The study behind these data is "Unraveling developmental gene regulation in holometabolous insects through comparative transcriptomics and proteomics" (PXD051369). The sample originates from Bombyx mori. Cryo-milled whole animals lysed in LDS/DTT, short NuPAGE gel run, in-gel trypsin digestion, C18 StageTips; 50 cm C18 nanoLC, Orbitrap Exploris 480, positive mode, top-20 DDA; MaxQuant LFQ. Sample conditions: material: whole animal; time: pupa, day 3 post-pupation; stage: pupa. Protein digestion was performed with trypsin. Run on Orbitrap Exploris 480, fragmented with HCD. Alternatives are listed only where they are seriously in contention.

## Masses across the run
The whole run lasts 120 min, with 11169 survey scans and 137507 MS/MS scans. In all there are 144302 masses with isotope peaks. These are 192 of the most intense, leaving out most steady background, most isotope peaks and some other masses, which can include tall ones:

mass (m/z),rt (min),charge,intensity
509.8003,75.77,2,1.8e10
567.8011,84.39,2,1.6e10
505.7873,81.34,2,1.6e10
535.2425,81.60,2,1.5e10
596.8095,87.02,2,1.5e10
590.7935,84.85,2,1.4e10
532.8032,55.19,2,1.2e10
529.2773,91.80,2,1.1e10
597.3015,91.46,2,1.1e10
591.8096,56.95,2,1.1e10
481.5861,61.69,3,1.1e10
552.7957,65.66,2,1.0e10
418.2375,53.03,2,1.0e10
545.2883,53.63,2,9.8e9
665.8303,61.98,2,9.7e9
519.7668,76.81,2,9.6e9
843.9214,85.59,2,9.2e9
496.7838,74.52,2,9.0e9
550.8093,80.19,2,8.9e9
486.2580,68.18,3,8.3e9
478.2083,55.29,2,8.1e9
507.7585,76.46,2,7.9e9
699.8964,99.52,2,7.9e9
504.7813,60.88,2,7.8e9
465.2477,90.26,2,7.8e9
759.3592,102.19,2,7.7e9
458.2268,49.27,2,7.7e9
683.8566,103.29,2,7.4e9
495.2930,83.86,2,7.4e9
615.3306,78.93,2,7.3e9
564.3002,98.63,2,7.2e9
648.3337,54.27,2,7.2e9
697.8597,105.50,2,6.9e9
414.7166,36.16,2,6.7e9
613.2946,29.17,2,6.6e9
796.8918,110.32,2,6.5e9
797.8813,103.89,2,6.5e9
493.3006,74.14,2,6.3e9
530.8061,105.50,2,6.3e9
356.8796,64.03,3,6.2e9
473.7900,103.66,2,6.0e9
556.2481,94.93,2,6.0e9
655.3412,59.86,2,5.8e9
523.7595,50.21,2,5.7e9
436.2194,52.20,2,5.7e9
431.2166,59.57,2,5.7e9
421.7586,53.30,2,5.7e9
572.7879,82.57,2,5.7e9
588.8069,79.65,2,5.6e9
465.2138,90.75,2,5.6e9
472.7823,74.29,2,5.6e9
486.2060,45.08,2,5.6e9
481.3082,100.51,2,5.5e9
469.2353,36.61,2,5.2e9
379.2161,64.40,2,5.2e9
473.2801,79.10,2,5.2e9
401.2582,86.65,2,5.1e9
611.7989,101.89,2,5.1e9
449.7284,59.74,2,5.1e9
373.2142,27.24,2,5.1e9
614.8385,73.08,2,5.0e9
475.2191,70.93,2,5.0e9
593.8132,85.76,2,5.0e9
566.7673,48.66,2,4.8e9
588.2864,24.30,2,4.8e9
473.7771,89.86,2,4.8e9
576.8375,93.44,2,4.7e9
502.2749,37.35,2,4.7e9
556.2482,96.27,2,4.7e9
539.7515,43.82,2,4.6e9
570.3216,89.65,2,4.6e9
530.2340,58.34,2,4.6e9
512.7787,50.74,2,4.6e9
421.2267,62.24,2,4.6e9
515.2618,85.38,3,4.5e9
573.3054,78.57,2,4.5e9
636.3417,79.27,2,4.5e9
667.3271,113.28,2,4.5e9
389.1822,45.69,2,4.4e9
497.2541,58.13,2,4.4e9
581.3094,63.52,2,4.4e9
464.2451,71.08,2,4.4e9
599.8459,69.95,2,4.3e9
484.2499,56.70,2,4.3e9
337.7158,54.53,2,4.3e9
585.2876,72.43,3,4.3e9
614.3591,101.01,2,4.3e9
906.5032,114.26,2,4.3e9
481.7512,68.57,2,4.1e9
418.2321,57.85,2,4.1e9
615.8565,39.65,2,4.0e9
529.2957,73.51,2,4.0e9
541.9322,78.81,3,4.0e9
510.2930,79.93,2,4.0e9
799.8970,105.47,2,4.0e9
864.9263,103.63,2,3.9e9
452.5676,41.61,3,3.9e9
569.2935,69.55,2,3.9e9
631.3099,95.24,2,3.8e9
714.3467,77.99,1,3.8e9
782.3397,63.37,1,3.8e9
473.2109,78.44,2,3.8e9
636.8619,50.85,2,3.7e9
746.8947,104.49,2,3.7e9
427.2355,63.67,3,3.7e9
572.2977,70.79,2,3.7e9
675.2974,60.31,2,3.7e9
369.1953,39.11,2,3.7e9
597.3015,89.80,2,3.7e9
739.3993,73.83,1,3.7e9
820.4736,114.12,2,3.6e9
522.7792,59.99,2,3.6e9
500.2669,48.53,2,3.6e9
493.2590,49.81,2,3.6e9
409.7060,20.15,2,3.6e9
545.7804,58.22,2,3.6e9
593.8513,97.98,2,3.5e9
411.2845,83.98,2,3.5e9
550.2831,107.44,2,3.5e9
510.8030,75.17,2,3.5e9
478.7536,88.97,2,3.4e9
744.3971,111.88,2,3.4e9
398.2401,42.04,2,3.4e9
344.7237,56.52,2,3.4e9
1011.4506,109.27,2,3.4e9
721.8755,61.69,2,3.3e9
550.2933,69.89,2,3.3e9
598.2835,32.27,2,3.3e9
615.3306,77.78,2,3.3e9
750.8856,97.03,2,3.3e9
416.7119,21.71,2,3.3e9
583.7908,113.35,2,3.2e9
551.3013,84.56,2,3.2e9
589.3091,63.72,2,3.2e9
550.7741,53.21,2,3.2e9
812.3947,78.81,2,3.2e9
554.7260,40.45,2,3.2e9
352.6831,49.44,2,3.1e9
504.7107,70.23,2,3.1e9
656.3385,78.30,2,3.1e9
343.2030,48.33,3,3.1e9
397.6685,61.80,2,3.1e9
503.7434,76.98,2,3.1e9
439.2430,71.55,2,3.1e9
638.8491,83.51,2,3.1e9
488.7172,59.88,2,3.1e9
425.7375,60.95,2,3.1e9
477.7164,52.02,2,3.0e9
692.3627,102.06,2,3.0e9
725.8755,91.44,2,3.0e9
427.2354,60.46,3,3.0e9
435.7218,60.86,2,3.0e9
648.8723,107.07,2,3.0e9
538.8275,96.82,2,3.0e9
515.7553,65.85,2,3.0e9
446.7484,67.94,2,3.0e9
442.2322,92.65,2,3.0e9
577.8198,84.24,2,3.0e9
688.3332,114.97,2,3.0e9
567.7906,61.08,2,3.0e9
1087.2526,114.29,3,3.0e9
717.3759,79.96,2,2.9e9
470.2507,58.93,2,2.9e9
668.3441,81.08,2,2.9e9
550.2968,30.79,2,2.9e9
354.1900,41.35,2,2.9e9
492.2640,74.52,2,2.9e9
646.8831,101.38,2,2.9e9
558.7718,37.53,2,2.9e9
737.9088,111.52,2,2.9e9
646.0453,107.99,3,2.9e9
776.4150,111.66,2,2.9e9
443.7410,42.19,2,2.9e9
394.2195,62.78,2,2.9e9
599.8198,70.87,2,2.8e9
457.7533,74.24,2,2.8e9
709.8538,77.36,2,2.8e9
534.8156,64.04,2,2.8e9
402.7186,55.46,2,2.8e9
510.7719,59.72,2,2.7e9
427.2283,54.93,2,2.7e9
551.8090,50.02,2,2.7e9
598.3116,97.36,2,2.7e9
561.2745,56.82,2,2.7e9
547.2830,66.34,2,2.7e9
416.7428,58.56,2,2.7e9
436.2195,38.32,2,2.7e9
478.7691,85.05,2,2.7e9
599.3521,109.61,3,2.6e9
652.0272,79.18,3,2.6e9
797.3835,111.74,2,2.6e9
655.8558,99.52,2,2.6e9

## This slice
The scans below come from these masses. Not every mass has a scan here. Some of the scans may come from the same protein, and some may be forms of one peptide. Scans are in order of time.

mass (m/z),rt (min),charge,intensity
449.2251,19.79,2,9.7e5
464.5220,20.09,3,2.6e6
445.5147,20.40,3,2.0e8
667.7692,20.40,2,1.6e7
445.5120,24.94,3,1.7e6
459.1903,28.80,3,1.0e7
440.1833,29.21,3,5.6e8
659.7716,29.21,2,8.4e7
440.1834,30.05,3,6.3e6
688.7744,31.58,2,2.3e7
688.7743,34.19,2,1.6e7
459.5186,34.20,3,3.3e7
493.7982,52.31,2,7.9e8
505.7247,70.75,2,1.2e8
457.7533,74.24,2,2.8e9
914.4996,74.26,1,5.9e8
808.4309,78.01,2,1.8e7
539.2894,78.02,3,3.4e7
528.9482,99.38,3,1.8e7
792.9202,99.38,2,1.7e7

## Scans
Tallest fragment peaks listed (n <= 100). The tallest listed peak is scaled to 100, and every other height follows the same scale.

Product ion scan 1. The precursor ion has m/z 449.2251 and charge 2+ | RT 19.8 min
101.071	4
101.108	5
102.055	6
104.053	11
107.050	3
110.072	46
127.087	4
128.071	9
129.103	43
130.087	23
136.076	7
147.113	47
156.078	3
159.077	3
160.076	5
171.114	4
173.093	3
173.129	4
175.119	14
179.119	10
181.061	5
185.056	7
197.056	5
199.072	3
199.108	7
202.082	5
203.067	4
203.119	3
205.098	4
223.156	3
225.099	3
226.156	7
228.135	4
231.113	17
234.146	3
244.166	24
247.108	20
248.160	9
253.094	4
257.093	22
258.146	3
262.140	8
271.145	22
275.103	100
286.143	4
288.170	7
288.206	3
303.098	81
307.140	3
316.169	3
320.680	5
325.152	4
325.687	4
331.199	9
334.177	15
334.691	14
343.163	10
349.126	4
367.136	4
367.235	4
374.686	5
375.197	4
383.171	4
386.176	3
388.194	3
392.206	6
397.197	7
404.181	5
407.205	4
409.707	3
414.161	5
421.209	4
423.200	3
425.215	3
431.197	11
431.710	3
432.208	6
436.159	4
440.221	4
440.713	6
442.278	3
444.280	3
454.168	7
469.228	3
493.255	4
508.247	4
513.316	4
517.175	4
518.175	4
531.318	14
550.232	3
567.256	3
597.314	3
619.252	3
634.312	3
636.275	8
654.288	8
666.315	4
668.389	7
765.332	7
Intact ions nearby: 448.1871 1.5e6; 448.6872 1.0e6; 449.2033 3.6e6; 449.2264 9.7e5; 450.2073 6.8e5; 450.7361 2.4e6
First choice: NDHSISPK
Confidence in the match: 0.99
Source protein: Transferrin (692564, O97158)
Fragment assignments:
K immonium	101.108
H immonium	110.072
y1-H2O+	129.103
y1-NH3+	130.087
y1+	147.113
a2+	202.082
y2-H2O+	226.156
y2+	244.166
y6-H2O++	325.687
y3+	331.199
y6++	334.691
b3-H2O+	349.126
b3+	367.136
y7++	392.206
int HSIS	425.215
b4-H2O+	436.159
prec-H2O++	440.221
prec-NH3++	440.713
y4+	444.280
b4+	454.168
y5+	531.318
b5-NH3+	550.232
b5+	567.256
b6-H2O+	636.275
b6+	654.288

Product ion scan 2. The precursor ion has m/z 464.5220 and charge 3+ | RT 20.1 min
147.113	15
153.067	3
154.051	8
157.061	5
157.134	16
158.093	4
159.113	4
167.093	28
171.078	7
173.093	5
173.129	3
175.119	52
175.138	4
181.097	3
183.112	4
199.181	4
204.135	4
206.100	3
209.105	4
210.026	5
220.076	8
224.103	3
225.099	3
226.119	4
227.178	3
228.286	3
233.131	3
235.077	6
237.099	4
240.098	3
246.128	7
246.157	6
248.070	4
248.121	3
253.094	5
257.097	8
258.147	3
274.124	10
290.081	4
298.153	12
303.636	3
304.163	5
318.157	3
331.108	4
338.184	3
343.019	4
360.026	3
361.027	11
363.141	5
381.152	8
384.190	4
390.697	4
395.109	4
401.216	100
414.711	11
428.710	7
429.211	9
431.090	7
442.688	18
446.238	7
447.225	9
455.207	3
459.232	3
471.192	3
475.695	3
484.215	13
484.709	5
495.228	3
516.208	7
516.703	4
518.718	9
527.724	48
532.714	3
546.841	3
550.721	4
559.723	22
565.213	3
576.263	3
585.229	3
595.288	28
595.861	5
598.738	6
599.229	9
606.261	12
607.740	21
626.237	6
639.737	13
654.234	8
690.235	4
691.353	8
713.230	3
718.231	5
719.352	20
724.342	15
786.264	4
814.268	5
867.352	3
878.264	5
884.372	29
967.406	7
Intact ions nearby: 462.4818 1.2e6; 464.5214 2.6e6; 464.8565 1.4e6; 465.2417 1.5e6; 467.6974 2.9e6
First choice: LC[Carbamidomethyl]SM[Oxidation]C[Carbamidomethyl]EH[Carbamidomethyl]PER
Confidence in the match: 0.90
Source protein: Transferrin (692564, O97158)
Fragment assignments:
y1-NH3+	158.093
y1+	175.119
a2+	246.128
b2+	274.124
y4++	298.153
y2+	304.163
y3-NH3+	384.190
int C[Carbamidomethyl]SM[Oxidation]	395.109
y3+	401.216
y6++	442.688
y7++	516.208
y8-CH4SO++	527.724
y8-H2O++	550.721
y8++	559.723
y9-CH4SO++	607.740
y9++	639.737
y5+	724.342
y6-NH3+	867.352
y6+	884.372
y7-CH4SO+	967.406

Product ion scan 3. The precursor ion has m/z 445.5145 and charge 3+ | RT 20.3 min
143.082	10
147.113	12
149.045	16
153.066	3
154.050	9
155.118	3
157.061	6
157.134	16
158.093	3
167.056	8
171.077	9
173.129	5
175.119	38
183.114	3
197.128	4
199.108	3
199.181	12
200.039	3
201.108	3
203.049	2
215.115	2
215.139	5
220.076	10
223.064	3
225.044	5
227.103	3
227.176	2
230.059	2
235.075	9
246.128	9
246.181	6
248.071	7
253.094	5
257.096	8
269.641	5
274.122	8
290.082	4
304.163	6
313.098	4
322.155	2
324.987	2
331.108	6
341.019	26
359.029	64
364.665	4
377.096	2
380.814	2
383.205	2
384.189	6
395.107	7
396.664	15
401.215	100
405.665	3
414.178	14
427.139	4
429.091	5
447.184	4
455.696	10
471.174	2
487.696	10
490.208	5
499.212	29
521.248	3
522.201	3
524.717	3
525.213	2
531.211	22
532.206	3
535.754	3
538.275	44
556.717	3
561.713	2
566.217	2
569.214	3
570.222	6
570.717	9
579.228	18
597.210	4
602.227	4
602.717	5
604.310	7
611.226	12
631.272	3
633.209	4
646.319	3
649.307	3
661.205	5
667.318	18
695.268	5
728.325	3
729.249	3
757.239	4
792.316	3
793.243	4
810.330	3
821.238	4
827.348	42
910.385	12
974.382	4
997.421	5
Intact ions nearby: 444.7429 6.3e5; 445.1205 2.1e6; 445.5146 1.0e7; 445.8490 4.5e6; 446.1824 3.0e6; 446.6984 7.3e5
Relative to scan 2, the neutral mass is about 57.02 Da lighter. Recurring here: that scan's b2+, y1+, y2+ and y3+. Shifted by that mass, divided by the ion's charge: that scan's y4++ to 269.641, y5+ to 667.318, y6+ to 827.348, y6++ to 414.178, y7++ to 487.696.
First choice: LC[Carbamidomethyl]SM[Oxidation]C[Carbamidomethyl]EHPER
Confidence in the match: 0.99
Source protein: Transferrin (692564, O97158)
Fragment assignments:
y1-NH3+	158.093
y1+	175.119
int PE-CO	199.108
y3++	201.108
int C[Carbamidomethyl]S-CO	220.076
int PE	227.103
int C[Carbamidomethyl]S-H2O	230.059
int SM[Oxidation]	235.075
a2+	246.128
int C[Carbamidomethyl]S	248.071
y4++	269.641
b2+	274.122
int C[Carbamidomethyl]E	290.082
y2+	304.163
int C[Carbamidomethyl]SM[Oxidation]-H2O	377.096
y3-H2O+	383.205
y3-NH3+	384.189
int C[Carbamidomethyl]SM[Oxidation]	395.107
y3+	401.215
y6-NH3++	405.665
y6++	414.178
int C[Carbamidomethyl]EH	427.139
y7-CH4SO++	455.696
y7++	487.696
y8-CH4SO++	499.212
y4-NH3+	521.248
y8-H2O++	522.201
y8++	531.211
y4+	538.275
y9-CH4SO++	579.228
y9-H2O++	602.227
y9-NH3++	602.717
y9++	611.226
y5-H2O+	649.307
y5+	667.318
y6+	827.348
y7-CH4SO+	910.385
y7+	974.382
y8-CH4SO+	997.421

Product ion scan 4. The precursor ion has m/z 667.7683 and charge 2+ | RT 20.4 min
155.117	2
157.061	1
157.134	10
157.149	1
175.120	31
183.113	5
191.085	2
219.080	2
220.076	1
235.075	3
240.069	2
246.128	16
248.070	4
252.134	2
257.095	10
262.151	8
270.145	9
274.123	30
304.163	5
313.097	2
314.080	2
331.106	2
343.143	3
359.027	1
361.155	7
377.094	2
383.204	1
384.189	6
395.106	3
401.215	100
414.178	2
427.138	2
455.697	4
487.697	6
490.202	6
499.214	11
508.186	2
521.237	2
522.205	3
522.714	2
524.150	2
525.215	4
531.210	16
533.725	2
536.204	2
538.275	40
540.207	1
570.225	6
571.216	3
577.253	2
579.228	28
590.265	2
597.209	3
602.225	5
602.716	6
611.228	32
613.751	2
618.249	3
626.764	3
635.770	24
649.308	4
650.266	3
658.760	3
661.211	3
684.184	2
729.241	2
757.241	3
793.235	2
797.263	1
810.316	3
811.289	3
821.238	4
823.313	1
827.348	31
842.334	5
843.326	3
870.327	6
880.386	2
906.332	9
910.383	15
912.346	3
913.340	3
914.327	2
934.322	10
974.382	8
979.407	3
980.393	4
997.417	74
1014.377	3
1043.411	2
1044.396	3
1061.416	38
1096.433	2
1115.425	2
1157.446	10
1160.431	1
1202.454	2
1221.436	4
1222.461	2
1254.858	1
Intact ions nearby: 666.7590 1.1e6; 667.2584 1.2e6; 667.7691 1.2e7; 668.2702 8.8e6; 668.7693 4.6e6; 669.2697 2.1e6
Same neutral mass as scan 3, at another charge and at about the same time. The peaks in common include scan 3's y3+, y4+, y6+, y6++, y7+, y7++, y8++ and y9++.
First choice: LC[Carbamidomethyl]SM[Oxidation]C[Carbamidomethyl]EHPER
Confidence in the match: 0.99
Source protein: Transferrin (692564, O97158)
Fragment assignments:
y1+	175.120
int C[Carbamidomethyl]S-CO	220.076
int SM[Oxidation]	235.075
a2+	246.128
int C[Carbamidomethyl]S	248.070
b2+	274.123
y2+	304.163
b3-H2O+	343.143
b3+	361.155
int C[Carbamidomethyl]SM[Oxidation]-H2O	377.094
y3-H2O+	383.204
y3-NH3+	384.189
int C[Carbamidomethyl]SM[Oxidation]	395.106
y3+	401.215
y6++	414.178
int C[Carbamidomethyl]EH	427.138
y7-CH4SO++	455.697
y7++	487.697
y8-CH4SO++	499.214
b4+	508.186
y8-H2O++	522.205
int SM[Oxidation]C[Carbamidomethyl]E	524.150
y8++	531.210
y4+	538.275
y9-CH4SO++	579.228
y9-H2O++	602.225
y9-NH3++	602.716
y9++	611.228
prec-CH4SO++	635.770
y5-H2O+	649.308
prec-H2O++	658.760
b6+	797.263
y6-NH3+	810.316
y6+	827.348
b7-CH4SO+	870.327
a7+	906.332
y7-CH4SO+	910.383
b7+	934.322
y7+	974.382
y8-CH4SO+	997.417
y8-H2O+	1043.411
y8-NH3+	1044.396
y8+	1061.416
y9-CH4SO+	1157.446

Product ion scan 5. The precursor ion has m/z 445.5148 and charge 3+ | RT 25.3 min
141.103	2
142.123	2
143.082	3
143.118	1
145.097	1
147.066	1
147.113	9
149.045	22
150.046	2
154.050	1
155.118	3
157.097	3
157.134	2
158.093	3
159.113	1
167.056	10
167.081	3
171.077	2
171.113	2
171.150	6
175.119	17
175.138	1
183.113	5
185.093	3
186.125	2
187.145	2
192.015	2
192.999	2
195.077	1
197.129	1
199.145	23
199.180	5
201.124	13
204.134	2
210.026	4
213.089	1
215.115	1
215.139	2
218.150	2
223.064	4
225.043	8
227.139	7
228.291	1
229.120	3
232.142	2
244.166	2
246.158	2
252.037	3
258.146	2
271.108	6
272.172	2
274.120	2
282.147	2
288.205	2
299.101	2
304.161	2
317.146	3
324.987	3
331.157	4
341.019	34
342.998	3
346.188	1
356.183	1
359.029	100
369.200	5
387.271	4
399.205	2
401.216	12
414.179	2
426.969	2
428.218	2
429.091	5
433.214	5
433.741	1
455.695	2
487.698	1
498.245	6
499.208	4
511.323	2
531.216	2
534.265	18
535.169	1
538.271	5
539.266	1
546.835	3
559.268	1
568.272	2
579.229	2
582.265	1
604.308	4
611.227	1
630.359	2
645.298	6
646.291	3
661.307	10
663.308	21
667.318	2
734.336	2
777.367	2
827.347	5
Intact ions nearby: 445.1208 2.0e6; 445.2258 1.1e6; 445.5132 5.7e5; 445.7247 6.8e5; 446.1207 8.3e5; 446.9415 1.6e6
The same neutral mass as scan 4, at another charge, but 5 min later. Recurring here: scan 4's y2+, y3+, y4+, y6+, y6++, y7++, y8++ and y9++.
First choice: LC[Carbamidomethyl]SM[Oxidation]C[Carbamidomethyl]EHPER
Confidence in the match: 0.90
Source protein: Transferrin (692564, O97158)
Fragment assignments:
y1-NH3+	158.093
y1+	175.119
b2+	274.120
y2+	304.161
y3+	401.216
y6++	414.179
y7-CH4SO++	455.695
y7++	487.698
y8++	531.216
y4+	538.271
y9-CH4SO++	579.229
y9++	611.227
y5+	667.318
y6+	827.347

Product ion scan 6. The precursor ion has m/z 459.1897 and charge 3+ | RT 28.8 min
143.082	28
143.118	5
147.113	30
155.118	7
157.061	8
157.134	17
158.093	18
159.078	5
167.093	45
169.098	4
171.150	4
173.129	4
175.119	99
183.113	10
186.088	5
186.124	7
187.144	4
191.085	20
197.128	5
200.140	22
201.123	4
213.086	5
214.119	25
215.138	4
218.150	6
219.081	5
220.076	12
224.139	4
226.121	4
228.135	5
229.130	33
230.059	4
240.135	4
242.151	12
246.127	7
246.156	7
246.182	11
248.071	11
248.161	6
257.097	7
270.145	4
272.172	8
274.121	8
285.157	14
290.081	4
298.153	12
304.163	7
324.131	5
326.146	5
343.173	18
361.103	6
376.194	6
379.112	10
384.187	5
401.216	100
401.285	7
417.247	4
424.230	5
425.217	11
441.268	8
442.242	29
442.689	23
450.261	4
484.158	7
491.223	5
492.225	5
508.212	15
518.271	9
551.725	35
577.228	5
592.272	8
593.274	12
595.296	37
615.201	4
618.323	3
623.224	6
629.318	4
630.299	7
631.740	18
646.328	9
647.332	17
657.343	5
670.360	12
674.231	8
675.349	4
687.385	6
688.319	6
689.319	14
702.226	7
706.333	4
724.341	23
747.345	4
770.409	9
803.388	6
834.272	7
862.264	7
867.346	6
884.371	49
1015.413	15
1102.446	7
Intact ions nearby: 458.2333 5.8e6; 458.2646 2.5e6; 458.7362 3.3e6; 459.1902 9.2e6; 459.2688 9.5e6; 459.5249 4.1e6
Compared with scan 2, this peptide measures about 16.00 Da lighter. The peaks in common include scan 2's b2+, y1+, y2+, y3+, y4++, y5+, y6+ and y6++. Moved by the same mass, divided by the ion's charge: scan 2's y7++ to 508.212, y8++ to 551.725, y9++ to 631.740.
First choice: LC[Carbamidomethyl]SMC[Carbamidomethyl]EH[Carbamidomethyl]PER
Confidence in the match: 0.90
Source protein: Transferrin (692564, O97158)
Fragment assignments:
y1-NH3+	158.093
y1+	175.119
int SM-CO	191.085
int SM	219.081
int C[Carbamidomethyl]S-CO	220.076
int C[Carbamidomethyl]S-H2O	230.059
a2+	246.127
int C[Carbamidomethyl]S	248.071
b2+	274.121
int C[Carbamidomethyl]E	290.081
y4++	298.153
y2+	304.163
int EH[Carbamidomethyl]	324.131
int C[Carbamidomethyl]SM-H2O	361.103
int C[Carbamidomethyl]SM	379.112
y3-NH3+	384.187
y3+	401.216
y6++	442.689
y7++	508.212
y8++	551.725
y4+	595.296
int MC[Carbamidomethyl]EH[Carbamidomethyl]	615.201
y9-NH3++	623.224
y9++	631.740
y5-H2O+	706.333
y5+	724.341
y6-NH3+	867.346
y6+	884.371
y7+	1015.413
y8+	1102.446

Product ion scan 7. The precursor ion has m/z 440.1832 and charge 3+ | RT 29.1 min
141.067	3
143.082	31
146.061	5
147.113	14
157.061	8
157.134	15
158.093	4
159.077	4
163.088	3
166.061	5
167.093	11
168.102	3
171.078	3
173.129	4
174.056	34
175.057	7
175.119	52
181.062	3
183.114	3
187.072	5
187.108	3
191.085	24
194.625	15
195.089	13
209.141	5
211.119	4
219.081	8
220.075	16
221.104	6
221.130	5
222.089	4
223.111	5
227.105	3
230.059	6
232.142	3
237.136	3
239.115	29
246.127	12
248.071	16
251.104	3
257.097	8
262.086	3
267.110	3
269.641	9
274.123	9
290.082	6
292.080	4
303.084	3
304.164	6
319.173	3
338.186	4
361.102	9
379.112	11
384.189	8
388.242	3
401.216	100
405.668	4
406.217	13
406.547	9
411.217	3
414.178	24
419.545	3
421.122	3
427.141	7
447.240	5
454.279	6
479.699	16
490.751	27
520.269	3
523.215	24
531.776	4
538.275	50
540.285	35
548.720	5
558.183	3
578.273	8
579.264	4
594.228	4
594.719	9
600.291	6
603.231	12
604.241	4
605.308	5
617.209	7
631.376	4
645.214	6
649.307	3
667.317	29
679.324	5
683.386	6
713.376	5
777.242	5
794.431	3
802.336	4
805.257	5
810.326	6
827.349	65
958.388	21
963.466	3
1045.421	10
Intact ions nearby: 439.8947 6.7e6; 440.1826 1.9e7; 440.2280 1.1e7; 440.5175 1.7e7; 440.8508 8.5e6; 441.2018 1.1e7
Relative to scan 6, this peptide measures about 57.02 Da lighter. Shared peaks include scan 6's b2+, y1+, y2+ and y3+. Moved by the same mass, divided by the ion's charge: that scan's y4+ to 538.275, y4++ to 269.641, y5+ to 667.317, y6+ to 827.349, y6++ to 414.178.
First choice: LC[Carbamidomethyl]SMC[Carbamidomethyl]EHPER
Confidence in the match: 0.99
Source protein: Transferrin (692564, O97158)
Fragment assignments:
y1-NH3+	158.093
y1+	175.119
int SM-CO	191.085
int SM	219.081
int C[Carbamidomethyl]S-CO	220.075
int PE	227.105
int C[Carbamidomethyl]S-H2O	230.059
int EH-CO	239.115
a2+	246.127
int C[Carbamidomethyl]S	248.071
int C[Carbamidomethyl]E-CO	262.086
int EH	267.110
y4++	269.641
b2+	274.123
int C[Carbamidomethyl]E	290.082
int MC[Carbamidomethyl]	292.080
y2+	304.164
int C[Carbamidomethyl]SM-H2O	361.102
int C[Carbamidomethyl]SM	379.112
y3-NH3+	384.189
y3+	401.216
y6-NH3++	405.668
y6++	414.178
int MC[Carbamidomethyl]E	421.122
int C[Carbamidomethyl]EH	427.141
y7++	479.699
y4-H2O+	520.269
y8++	523.215
y4+	538.275
int MC[Carbamidomethyl]EH	558.183
y9-H2O++	594.228
y9-NH3++	594.719
y9++	603.231
y5-H2O+	649.307
y5+	667.317
y6-NH3+	810.326
y6+	827.349
y7+	958.388
y8+	1045.421

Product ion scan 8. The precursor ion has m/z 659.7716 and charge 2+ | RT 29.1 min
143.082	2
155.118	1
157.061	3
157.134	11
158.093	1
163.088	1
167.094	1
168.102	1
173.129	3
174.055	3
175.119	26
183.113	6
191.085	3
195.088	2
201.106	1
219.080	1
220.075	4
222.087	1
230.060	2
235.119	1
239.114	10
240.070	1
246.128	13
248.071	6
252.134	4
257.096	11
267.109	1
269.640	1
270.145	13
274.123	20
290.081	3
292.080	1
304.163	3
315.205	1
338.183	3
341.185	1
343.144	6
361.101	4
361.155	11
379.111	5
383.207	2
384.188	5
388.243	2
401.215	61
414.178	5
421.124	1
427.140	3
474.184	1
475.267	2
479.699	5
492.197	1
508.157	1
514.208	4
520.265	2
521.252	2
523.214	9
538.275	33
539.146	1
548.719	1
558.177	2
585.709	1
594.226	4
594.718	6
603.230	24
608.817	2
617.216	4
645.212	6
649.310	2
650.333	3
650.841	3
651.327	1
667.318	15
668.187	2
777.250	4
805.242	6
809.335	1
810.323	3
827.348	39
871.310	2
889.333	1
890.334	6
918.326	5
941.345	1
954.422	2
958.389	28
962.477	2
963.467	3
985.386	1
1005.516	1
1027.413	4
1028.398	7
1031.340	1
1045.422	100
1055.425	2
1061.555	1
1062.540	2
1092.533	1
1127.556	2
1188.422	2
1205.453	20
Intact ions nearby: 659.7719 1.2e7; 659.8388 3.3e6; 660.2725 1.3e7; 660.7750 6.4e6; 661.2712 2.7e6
Same neutral mass as scan 7, at another charge and at about the same time. Shared peaks include scan 7's y5+, y6+, y6++, y7+, y7++, y8+, y8++ and y9++.
First choice: LC[Carbamidomethyl]SMC[Carbamidomethyl]EHPER
Confidence in the match: 0.99
Source protein: Transferrin (692564, O97158)
Fragment assignments:
y1-NH3+	158.093
y1+	175.119
int SM-CO	191.085
int SM	219.080
int C[Carbamidomethyl]S-CO	220.075
int C[Carbamidomethyl]S-H2O	230.060
int HP	235.119
int EH-CO	239.114
a2+	246.128
int C[Carbamidomethyl]S	248.071
int EH	267.109
b2+	274.123
int C[Carbamidomethyl]E	290.081
int MC[Carbamidomethyl]	292.080
y2+	304.163
b3-H2O+	343.144
int C[Carbamidomethyl]SM-H2O	361.101
b3+	361.155
int C[Carbamidomethyl]SM	379.111
y3-H2O+	383.207
y3-NH3+	384.188
y3+	401.215
y6++	414.178
int MC[Carbamidomethyl]E	421.124
int C[Carbamidomethyl]EH	427.140
b4-H2O+	474.184
y7++	479.699
b4+	492.197
int SMC[Carbamidomethyl]E	508.157
y8-H2O++	514.208
y4-H2O+	520.265
y4-NH3+	521.252
y8++	523.214
y4+	538.275
int C[Carbamidomethyl]SMC[Carbamidomethyl]	539.146
y9-H2O++	594.226
y9-NH3++	594.718
y9++	603.230
y5-H2O+	649.310
y5+	667.318
y6-H2O+	809.335
y6-NH3+	810.323
y6+	827.348
a7+	890.334
b7+	918.326
y7+	958.389
y8-H2O+	1027.413
y8-NH3+	1028.398
y8+	1045.422
y9-NH3+	1188.422
y9+	1205.453

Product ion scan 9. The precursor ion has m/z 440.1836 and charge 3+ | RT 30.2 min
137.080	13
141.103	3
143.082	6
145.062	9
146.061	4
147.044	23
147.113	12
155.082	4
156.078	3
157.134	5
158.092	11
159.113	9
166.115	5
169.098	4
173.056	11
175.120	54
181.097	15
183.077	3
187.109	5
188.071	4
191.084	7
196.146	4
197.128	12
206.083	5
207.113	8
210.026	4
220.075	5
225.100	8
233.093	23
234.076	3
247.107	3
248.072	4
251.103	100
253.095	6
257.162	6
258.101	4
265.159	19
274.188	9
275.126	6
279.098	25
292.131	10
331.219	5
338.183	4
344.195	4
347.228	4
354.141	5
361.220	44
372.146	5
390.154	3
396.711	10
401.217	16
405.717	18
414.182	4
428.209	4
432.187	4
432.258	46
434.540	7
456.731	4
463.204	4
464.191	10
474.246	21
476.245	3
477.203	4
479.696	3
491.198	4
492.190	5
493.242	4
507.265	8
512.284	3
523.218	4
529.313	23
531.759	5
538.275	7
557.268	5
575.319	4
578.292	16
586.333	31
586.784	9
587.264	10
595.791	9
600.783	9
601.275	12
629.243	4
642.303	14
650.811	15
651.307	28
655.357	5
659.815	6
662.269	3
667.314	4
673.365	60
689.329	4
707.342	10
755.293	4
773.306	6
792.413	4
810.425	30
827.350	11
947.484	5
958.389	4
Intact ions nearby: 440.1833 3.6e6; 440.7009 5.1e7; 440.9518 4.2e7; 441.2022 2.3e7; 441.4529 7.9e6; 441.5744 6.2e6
The same neutral mass as scan 8, at another charge. The peaks in common include scan 8's y3+, y4+, y5+, y6+, y6++, y7+, y7++ and y8++.
First choice: LC[Carbamidomethyl]SMC[Carbamidomethyl]EHPER
Confidence in the match: 0.90
Source protein: Transferrin (692564, O97158)
Fragment assignments:
y1-NH3+	158.092
y1+	175.120
y3+	401.217
y6++	414.182
y7++	479.696
b4+	492.190
y8++	523.218
y4+	538.275
y5+	667.314
y6+	827.350
y7+	958.389
Probably co-isolated: YDYQQDHHSGPASVR (4+), giving y2+ 274.188, b2+ 279.098, y3+ 361.220, y4+ 432.258, y5+ 529.313, y6+ 586.333, y7+ 673.365, y8+ 810.425, y9+ 947.484

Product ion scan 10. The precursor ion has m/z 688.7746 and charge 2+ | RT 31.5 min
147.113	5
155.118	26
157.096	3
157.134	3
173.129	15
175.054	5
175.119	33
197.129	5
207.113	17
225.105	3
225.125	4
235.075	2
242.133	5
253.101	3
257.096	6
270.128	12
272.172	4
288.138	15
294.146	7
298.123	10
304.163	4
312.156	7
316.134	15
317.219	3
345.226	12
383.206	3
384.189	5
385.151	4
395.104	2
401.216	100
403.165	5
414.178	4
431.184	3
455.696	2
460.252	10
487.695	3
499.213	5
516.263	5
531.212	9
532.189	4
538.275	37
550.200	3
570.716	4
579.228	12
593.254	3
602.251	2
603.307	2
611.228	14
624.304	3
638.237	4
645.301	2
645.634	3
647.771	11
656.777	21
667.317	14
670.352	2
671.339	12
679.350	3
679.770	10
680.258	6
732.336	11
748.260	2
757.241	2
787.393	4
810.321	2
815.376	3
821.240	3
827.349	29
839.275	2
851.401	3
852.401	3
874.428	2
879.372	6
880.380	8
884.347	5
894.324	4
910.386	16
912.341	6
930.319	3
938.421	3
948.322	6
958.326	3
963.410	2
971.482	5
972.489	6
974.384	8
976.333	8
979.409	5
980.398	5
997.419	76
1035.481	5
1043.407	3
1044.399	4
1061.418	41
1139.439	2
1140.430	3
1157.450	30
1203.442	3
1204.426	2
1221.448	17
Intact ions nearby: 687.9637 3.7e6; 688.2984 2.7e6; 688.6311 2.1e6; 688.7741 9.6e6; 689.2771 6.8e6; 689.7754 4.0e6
Against scan 2, this peptide measures about 15.01 Da lighter. Shared peaks include scan 2's y1+, y2+ and y3+.
First choice: [Acetyl]-LC[Carbamidomethyl]SM[Oxidation]C[Carbamidomethyl]EHPER
Confidence in the match: 0.80
Alternatives: another sequence or form [0.20]
Source protein: Transferrin (692564, O97158), if the peptide is right
Fragment assignments:
y1+	175.119
int SM[Oxidation]	235.075
a2+	288.138
b2-H2O+	298.123
y2+	304.163
b2+	316.134
y3-H2O+	383.206
y3-NH3+	384.189
b3-H2O+	385.151
int C[Carbamidomethyl]SM[Oxidation]	395.104
y3+	401.216
b3+	403.165
y6++	414.178
y7-CH4SO++	455.696
y7++	487.695
y8-CH4SO++	499.213
y8++	531.212
b4-H2O+	532.189
y4+	538.275
b4+	550.200
y9-CH4SO++	579.228
y9++	611.228
prec-CH4SO++	656.777
y5+	667.317
prec-H2O++	679.770
prec-NH3++	680.258
y6-NH3+	810.321
y6+	827.349
b6+	839.275
y7-CH4SO+	910.386
b7-CH4SO+	912.341
b7-H2O+	958.326
y7+	974.384
b7+	976.333
y8-CH4SO+	997.419
y8-H2O+	1043.407
y8-NH3+	1044.399
y8+	1061.418
y9-CH4SO+	1157.450
y9-H2O+	1203.442
y9-NH3+	1204.426
y9+	1221.448

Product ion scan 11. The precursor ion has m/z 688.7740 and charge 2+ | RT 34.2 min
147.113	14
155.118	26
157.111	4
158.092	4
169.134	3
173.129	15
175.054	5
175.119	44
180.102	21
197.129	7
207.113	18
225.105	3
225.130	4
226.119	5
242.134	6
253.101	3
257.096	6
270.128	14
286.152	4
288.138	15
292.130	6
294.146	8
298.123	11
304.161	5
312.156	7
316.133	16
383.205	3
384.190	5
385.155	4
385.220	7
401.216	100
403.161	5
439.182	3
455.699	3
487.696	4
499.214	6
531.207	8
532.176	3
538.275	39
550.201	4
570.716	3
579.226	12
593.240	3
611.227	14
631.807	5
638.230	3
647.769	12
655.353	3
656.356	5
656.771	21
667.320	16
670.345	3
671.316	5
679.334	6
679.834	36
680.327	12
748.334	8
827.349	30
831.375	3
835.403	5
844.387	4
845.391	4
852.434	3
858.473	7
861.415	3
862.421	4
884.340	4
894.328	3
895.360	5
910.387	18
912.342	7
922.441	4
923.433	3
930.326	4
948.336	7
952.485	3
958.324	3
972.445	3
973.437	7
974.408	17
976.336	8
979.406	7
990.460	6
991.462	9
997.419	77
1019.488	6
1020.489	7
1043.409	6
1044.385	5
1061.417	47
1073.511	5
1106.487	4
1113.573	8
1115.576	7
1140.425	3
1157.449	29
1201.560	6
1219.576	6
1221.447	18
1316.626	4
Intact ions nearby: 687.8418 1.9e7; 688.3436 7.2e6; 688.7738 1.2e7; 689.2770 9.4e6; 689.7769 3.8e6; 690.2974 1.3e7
Relative to scan 2, the neutral mass is about 15.01 Da lighter. Recurring here: scan 2's y1+, y2+ and y3+.
First choice: [Acetyl]-LC[Carbamidomethyl]SM[Oxidation]C[Carbamidomethyl]EHPER
Confidence in the match: 0.85
Alternatives: another sequence or form [0.15]
Source protein: Transferrin (692564, O97158)
Fragment assignments:
y1-H2O+	157.111
y1-NH3+	158.092
y1+	175.119
y2-H2O+	286.152
a2+	288.138
b2-H2O+	298.123
y2+	304.161
b2+	316.133
y3-H2O+	383.205
y3-NH3+	384.190
b3-H2O+	385.155
y3+	401.216
y7-CH4SO++	455.699
y7++	487.696
y8-CH4SO++	499.214
y8++	531.207
y4+	538.275
b4+	550.201
y9-CH4SO++	579.226
y9++	611.227
prec-CH4SO++	656.771
y5+	667.320
y6+	827.349
y7-CH4SO+	910.387
b7-CH4SO+	912.342
a7+	948.336
b7-H2O+	958.324
b7+	976.336
y8-CH4SO+	997.419
y8-H2O+	1043.409
y8-NH3+	1044.385
y8+	1061.417
y9-CH4SO+	1157.449
y9+	1221.447

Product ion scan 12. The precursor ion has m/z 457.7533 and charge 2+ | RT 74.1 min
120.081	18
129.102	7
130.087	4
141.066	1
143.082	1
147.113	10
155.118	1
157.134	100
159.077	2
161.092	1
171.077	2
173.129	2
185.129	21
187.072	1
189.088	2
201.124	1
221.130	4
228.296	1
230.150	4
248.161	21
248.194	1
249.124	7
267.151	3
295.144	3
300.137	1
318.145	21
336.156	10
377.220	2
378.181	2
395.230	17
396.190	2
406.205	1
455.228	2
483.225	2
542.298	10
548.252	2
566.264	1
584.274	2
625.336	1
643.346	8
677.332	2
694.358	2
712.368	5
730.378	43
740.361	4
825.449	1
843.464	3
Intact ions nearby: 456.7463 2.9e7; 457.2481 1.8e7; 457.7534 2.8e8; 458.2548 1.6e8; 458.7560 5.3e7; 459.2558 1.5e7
First choice: ALSTFFTK
Confidence in the match: 0.99
Source protein: Transferrin (692564, O97158)
Fragment assignments:
F immonium	120.081
y1-H2O+	129.102
y1-NH3+	130.087
y1+	147.113
a2+	157.134
int ST-CO	161.092
int ST-H2O	171.077
int LS-CO	173.129
b2+	185.129
int ST	189.088
int LS	201.124
int TF-CO	221.130
y2-H2O+	230.150
y2+	248.161
int TF	249.124
int FF-CO	267.151
int FF	295.144
int STF-H2O	318.145
int STF	336.156
y3-H2O+	377.220
int TFF-H2O	378.181
y3+	395.230
int TFF	396.190
int STFF	483.225
y4+	542.298
y5-H2O+	625.336
y5+	643.346
y6-H2O+	712.368
y6+	730.378
y7-H2O+	825.449
y7+	843.464

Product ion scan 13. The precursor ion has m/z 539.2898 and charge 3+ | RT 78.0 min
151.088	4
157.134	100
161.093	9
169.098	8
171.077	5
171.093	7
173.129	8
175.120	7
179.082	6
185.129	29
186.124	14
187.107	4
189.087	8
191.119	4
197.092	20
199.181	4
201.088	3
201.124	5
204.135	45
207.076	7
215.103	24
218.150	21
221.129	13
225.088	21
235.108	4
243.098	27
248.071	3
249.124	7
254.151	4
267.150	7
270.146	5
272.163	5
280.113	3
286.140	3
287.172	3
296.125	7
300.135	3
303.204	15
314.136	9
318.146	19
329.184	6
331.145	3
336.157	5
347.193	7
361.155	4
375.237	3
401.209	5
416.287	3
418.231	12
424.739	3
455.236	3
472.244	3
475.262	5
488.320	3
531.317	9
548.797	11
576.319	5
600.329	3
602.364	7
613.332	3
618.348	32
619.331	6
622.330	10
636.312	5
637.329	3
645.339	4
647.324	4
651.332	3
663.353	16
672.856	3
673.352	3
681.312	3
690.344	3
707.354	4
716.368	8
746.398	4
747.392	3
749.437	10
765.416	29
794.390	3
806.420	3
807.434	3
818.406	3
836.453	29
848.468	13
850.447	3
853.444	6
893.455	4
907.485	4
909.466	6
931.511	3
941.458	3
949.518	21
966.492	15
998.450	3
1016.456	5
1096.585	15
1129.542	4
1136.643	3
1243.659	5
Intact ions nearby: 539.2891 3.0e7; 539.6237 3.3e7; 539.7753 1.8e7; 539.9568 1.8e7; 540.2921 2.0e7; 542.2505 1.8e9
Against scan 12, the neutral mass is about 701.36 Da heavier. Shared peaks include that scan's b2+. Shifted by that mass: that scan's y1+ to 848.468 (y7+ here), y2+ to 949.518 (y8+ here), y3+ to 1096.585 (y9+ here), y4+ to 1243.659 (y10+ here).
First choice: ALSTFFTK[Carbamidomethyl]SC[Carbamidomethyl]IVGK
Confidence in the match: 0.90
Source protein: Transferrin (692564, O97158)
Fragment assignments:
a2+	157.134
b2+	185.129
y2-H2O+	186.124
y2-NH3+	187.107
y2+	204.135
b3-H2O+	254.151
b3+	272.163
y3+	303.204
int STF-H2O	318.146
int STF	336.157
int SC[Carbamidomethyl]I	361.155
y4+	416.287
y7++	424.739
y8++	475.262
y9++	548.797
y5+	576.319
y10-H2O++	613.332
y10++	622.330
y6-H2O+	645.339
y6+	663.353
y11++	672.856
y11++ 13C	673.352
y12++	716.368
y7+	848.468
y8-H2O+	931.511
y8+	949.518
y9+	1096.585
y10+	1243.659

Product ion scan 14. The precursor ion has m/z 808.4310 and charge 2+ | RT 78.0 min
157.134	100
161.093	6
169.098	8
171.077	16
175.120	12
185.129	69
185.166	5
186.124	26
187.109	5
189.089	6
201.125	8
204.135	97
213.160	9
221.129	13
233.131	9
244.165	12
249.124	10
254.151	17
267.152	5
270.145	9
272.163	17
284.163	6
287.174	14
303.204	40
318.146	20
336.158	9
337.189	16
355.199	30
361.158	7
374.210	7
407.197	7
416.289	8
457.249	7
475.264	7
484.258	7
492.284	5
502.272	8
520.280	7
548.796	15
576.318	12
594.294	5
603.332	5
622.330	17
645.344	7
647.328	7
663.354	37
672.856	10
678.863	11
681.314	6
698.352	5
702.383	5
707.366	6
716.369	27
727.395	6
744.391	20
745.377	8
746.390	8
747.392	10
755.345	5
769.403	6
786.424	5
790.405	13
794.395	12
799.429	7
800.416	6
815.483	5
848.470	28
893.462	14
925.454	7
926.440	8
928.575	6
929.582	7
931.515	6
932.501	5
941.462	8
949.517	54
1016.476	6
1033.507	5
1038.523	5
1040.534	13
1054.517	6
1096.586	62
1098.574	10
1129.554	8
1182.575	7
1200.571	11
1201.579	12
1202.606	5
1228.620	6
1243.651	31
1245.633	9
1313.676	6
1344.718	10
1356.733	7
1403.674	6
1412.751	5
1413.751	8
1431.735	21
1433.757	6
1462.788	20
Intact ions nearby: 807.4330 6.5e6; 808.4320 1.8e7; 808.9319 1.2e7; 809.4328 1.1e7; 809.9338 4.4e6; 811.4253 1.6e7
The same neutral mass as scan 13, at another charge and at about the same time. The peaks in common include that scan's y8+, y8++, y9+, y9++, y10+, y10++, y11++ and y12++.
First choice: ALSTFFTK[Carbamidomethyl]SC[Carbamidomethyl]IVGK
Confidence in the match: 0.90
Source protein: Transferrin (692564, O97158)
Fragment assignments:
a2+	157.134
int ST-CO	161.093
int ST-H2O	171.077
b2+	185.129
int IV-CO	185.166
y2-H2O+	186.124
y2-NH3+	187.109
int ST	189.089
int LS	201.125
y2+	204.135
int IV	213.160
int TF-CO	221.129
a3+	244.165
int TF	249.124
b3-H2O+	254.151
b3+	272.163
int TK[Carbamidomethyl]	287.174
y3+	303.204
int STF-H2O	318.146
int STF	336.158
b4-H2O+	355.199
int SC[Carbamidomethyl]I	361.158
y4+	416.289
y8++	475.264
a5+	492.284
b5-H2O+	502.272
b5+	520.280
y9++	548.796
y5+	576.318
y10++	622.330
y6-H2O+	645.344
y6+	663.354
y11++	672.856
b12-NH3++	698.352
y12-H2O++	707.366
y12++	716.369
prec-H2O++	799.429
y7+	848.470
y8-H2O+	931.515
y8-NH3+	932.501
y8+	949.517
b9+	1040.534
y9+	1096.586
b10-H2O+	1182.575
b10+	1200.571
b10+ 13C	1201.579
y10+	1243.651
b11+	1313.676
y11+	1344.718
b12+	1412.751
b12+ 13C	1413.751
y12+	1431.735

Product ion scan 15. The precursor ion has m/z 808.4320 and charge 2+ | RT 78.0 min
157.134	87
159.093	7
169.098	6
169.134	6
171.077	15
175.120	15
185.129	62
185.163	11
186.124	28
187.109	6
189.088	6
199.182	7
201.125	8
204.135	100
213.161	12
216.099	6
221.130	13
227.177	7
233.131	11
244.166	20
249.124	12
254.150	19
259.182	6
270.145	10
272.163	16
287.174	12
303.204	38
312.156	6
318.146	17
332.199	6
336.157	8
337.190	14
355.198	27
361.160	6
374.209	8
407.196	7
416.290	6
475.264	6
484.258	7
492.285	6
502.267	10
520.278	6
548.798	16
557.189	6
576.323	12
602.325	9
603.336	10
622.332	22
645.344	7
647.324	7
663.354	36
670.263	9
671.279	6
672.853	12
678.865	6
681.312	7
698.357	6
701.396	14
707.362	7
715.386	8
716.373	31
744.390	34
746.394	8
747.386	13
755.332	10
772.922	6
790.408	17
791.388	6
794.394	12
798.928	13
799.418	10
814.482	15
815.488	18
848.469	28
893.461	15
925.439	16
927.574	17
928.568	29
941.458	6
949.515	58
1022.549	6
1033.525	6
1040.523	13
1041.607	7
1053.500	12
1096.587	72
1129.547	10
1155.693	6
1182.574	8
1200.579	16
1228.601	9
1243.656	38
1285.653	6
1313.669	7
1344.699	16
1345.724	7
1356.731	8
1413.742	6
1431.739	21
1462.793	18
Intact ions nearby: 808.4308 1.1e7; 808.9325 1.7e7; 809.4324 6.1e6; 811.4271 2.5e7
Same neutral mass as scan 13, at another charge and at about the same time. Shared peaks include scan 13's y8+, y8++, y9+, y9++, y10+, y10++, y11++ and y12++.
First choice: ALSTFFTK[Carbamidomethyl]SC[Carbamidomethyl]IVGK
Confidence in the match: 0.90
Source protein: Transferrin (692564, O97158)
Fragment assignments:
a2+	157.134
int ST-H2O	171.077
b2+	185.129
y2-H2O+	186.124
y2-NH3+	187.109
int ST	189.088
int LS	201.125
y2+	204.135
int IV	213.161
int TF-CO	221.130
a3+	244.166
int TF	249.124
b3-H2O+	254.150
b3+	272.163
int TK[Carbamidomethyl]	287.174
y3+	303.204
int STF-H2O	318.146
int STF	336.157
b4-H2O+	355.198
y4+	416.290
y8++	475.264
a5+	492.285
b5-H2O+	502.267
b5+	520.278
y9++	548.798
y5+	576.323
y10++	622.332
y6-H2O+	645.344
y6+	663.354
y11++	672.853
b12-NH3++	698.357
y12-H2O++	707.362
y12++	716.373
y13++	772.922
prec-H2O++	799.418
y7+	848.469
y8+	949.515
b9-H2O+	1022.549
y9+	1096.587
b10-H2O+	1182.574
b10+	1200.579
y10+	1243.656
b11+	1313.669
y11+	1344.699
y12-H2O+	1413.742
y12+	1431.739

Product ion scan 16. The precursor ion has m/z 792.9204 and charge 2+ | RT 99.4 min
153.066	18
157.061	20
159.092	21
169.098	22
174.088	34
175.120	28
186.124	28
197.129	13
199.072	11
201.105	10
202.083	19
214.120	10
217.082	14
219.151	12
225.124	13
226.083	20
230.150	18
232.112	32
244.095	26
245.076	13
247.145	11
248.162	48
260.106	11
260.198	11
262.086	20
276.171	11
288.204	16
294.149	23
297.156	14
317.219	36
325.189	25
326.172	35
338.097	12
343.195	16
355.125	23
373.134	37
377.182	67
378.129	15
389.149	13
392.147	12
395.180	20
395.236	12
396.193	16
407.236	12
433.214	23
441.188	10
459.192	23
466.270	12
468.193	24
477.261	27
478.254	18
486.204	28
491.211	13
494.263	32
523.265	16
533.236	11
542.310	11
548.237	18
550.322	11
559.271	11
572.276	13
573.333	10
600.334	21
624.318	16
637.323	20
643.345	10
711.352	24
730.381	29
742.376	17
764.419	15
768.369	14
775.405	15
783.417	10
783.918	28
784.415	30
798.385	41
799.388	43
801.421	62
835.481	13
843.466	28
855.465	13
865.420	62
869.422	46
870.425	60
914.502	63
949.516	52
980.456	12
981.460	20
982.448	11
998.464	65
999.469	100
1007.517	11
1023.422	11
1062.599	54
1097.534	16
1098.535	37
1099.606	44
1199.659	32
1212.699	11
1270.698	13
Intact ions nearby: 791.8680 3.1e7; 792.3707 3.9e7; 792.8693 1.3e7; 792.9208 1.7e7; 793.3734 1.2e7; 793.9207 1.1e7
Against scan 12, this peptide measures about 670.33 Da heavier. Recurring here: scan 12's y2+, y3+, y5+, y6+ and y7+. Moved by the same mass: that scan's b2+ to 855.465 (b7+ here).
First choice: ENELK[Carbamidomethyl]ALSTFFTK
Confidence in the match: 0.90
Source protein: Transferrin (692564, O97158)
Fragment assignments:
b2-H2O+	226.083
y2-H2O+	230.150
b2+	244.095
y2+	248.162
b3-H2O+	355.125
b3+	373.134
y3+	395.236
int TFF	396.193
y9++	550.322
y5+	643.345
b12-NH3++	711.352
y6+	730.381
b6+	742.376
prec-H2O++	783.918
prec-NH3++	784.415
y7+	843.466
b7+	855.465
y8+	914.502
y9+	1099.606
y10+	1212.699

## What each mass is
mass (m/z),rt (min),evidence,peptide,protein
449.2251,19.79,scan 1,NDHSISPK,Transferrin (O97158)
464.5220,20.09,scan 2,LC[Carbamidomethyl]SM[Oxidation]C[Carbamidomethyl]EH[Carbamidomethyl]PER,Transferrin (O97158)
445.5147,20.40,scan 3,LC[Carbamidomethyl]SM[Oxidation]C[Carbamidomethyl]EHPER,Transferrin (O97158)
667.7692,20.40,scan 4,LC[Carbamidomethyl]SM[Oxidation]C[Carbamidomethyl]EHPER,Transferrin (O97158)
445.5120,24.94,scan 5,LC[Carbamidomethyl]SM[Oxidation]C[Carbamidomethyl]EHPER,Transferrin (O97158)
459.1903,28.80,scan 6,LC[Carbamidomethyl]SMC[Carbamidomethyl]EH[Carbamidomethyl]PER,Transferrin (O97158)
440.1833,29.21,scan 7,LC[Carbamidomethyl]SMC[Carbamidomethyl]EHPER,Transferrin (O97158)
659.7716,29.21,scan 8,LC[Carbamidomethyl]SMC[Carbamidomethyl]EHPER,Transferrin (O97158)
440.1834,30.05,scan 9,LC[Carbamidomethyl]SMC[Carbamidomethyl]EHPER,Transferrin (O97158)
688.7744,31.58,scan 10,[Acetyl]-LC[Carbamidomethyl]SM[Oxidation]C[Carbamidomethyl]EHPER (uncertain),"Transferrin (O97158), if the peptide is right"
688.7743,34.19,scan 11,[Acetyl]-LC[Carbamidomethyl]SM[Oxidation]C[Carbamidomethyl]EHPER,Transferrin (O97158)
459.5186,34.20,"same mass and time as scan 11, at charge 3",[Acetyl]-LC[Carbamidomethyl]SM[Oxidation]C[Carbamidomethyl]EHPER,Transferrin (O97158)
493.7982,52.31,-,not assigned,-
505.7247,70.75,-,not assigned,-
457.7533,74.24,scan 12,ALSTFFTK,Transferrin (O97158)
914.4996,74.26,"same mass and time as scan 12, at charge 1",ALSTFFTK,Transferrin (O97158)
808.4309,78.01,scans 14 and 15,ALSTFFTK[Carbamidomethyl]SC[Carbamidomethyl]IVGK,Transferrin (O97158)
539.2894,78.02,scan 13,ALSTFFTK[Carbamidomethyl]SC[Carbamidomethyl]IVGK,Transferrin (O97158)
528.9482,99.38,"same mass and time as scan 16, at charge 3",ENELK[Carbamidomethyl]ALSTFFTK,Transferrin (O97158)
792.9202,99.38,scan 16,ENELK[Carbamidomethyl]ALSTFFTK,Transferrin (O97158)

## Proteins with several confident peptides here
- Scans 1, 2, 3, 4, 5, 6, 7, 8, 9, 11, 12, 13, 14, 15 and 16: 5 peptides of Transferrin (692564, O97158). These scans cover residues 159-185 and 203-212 of its 681 residues. Scan 10 may belong here too.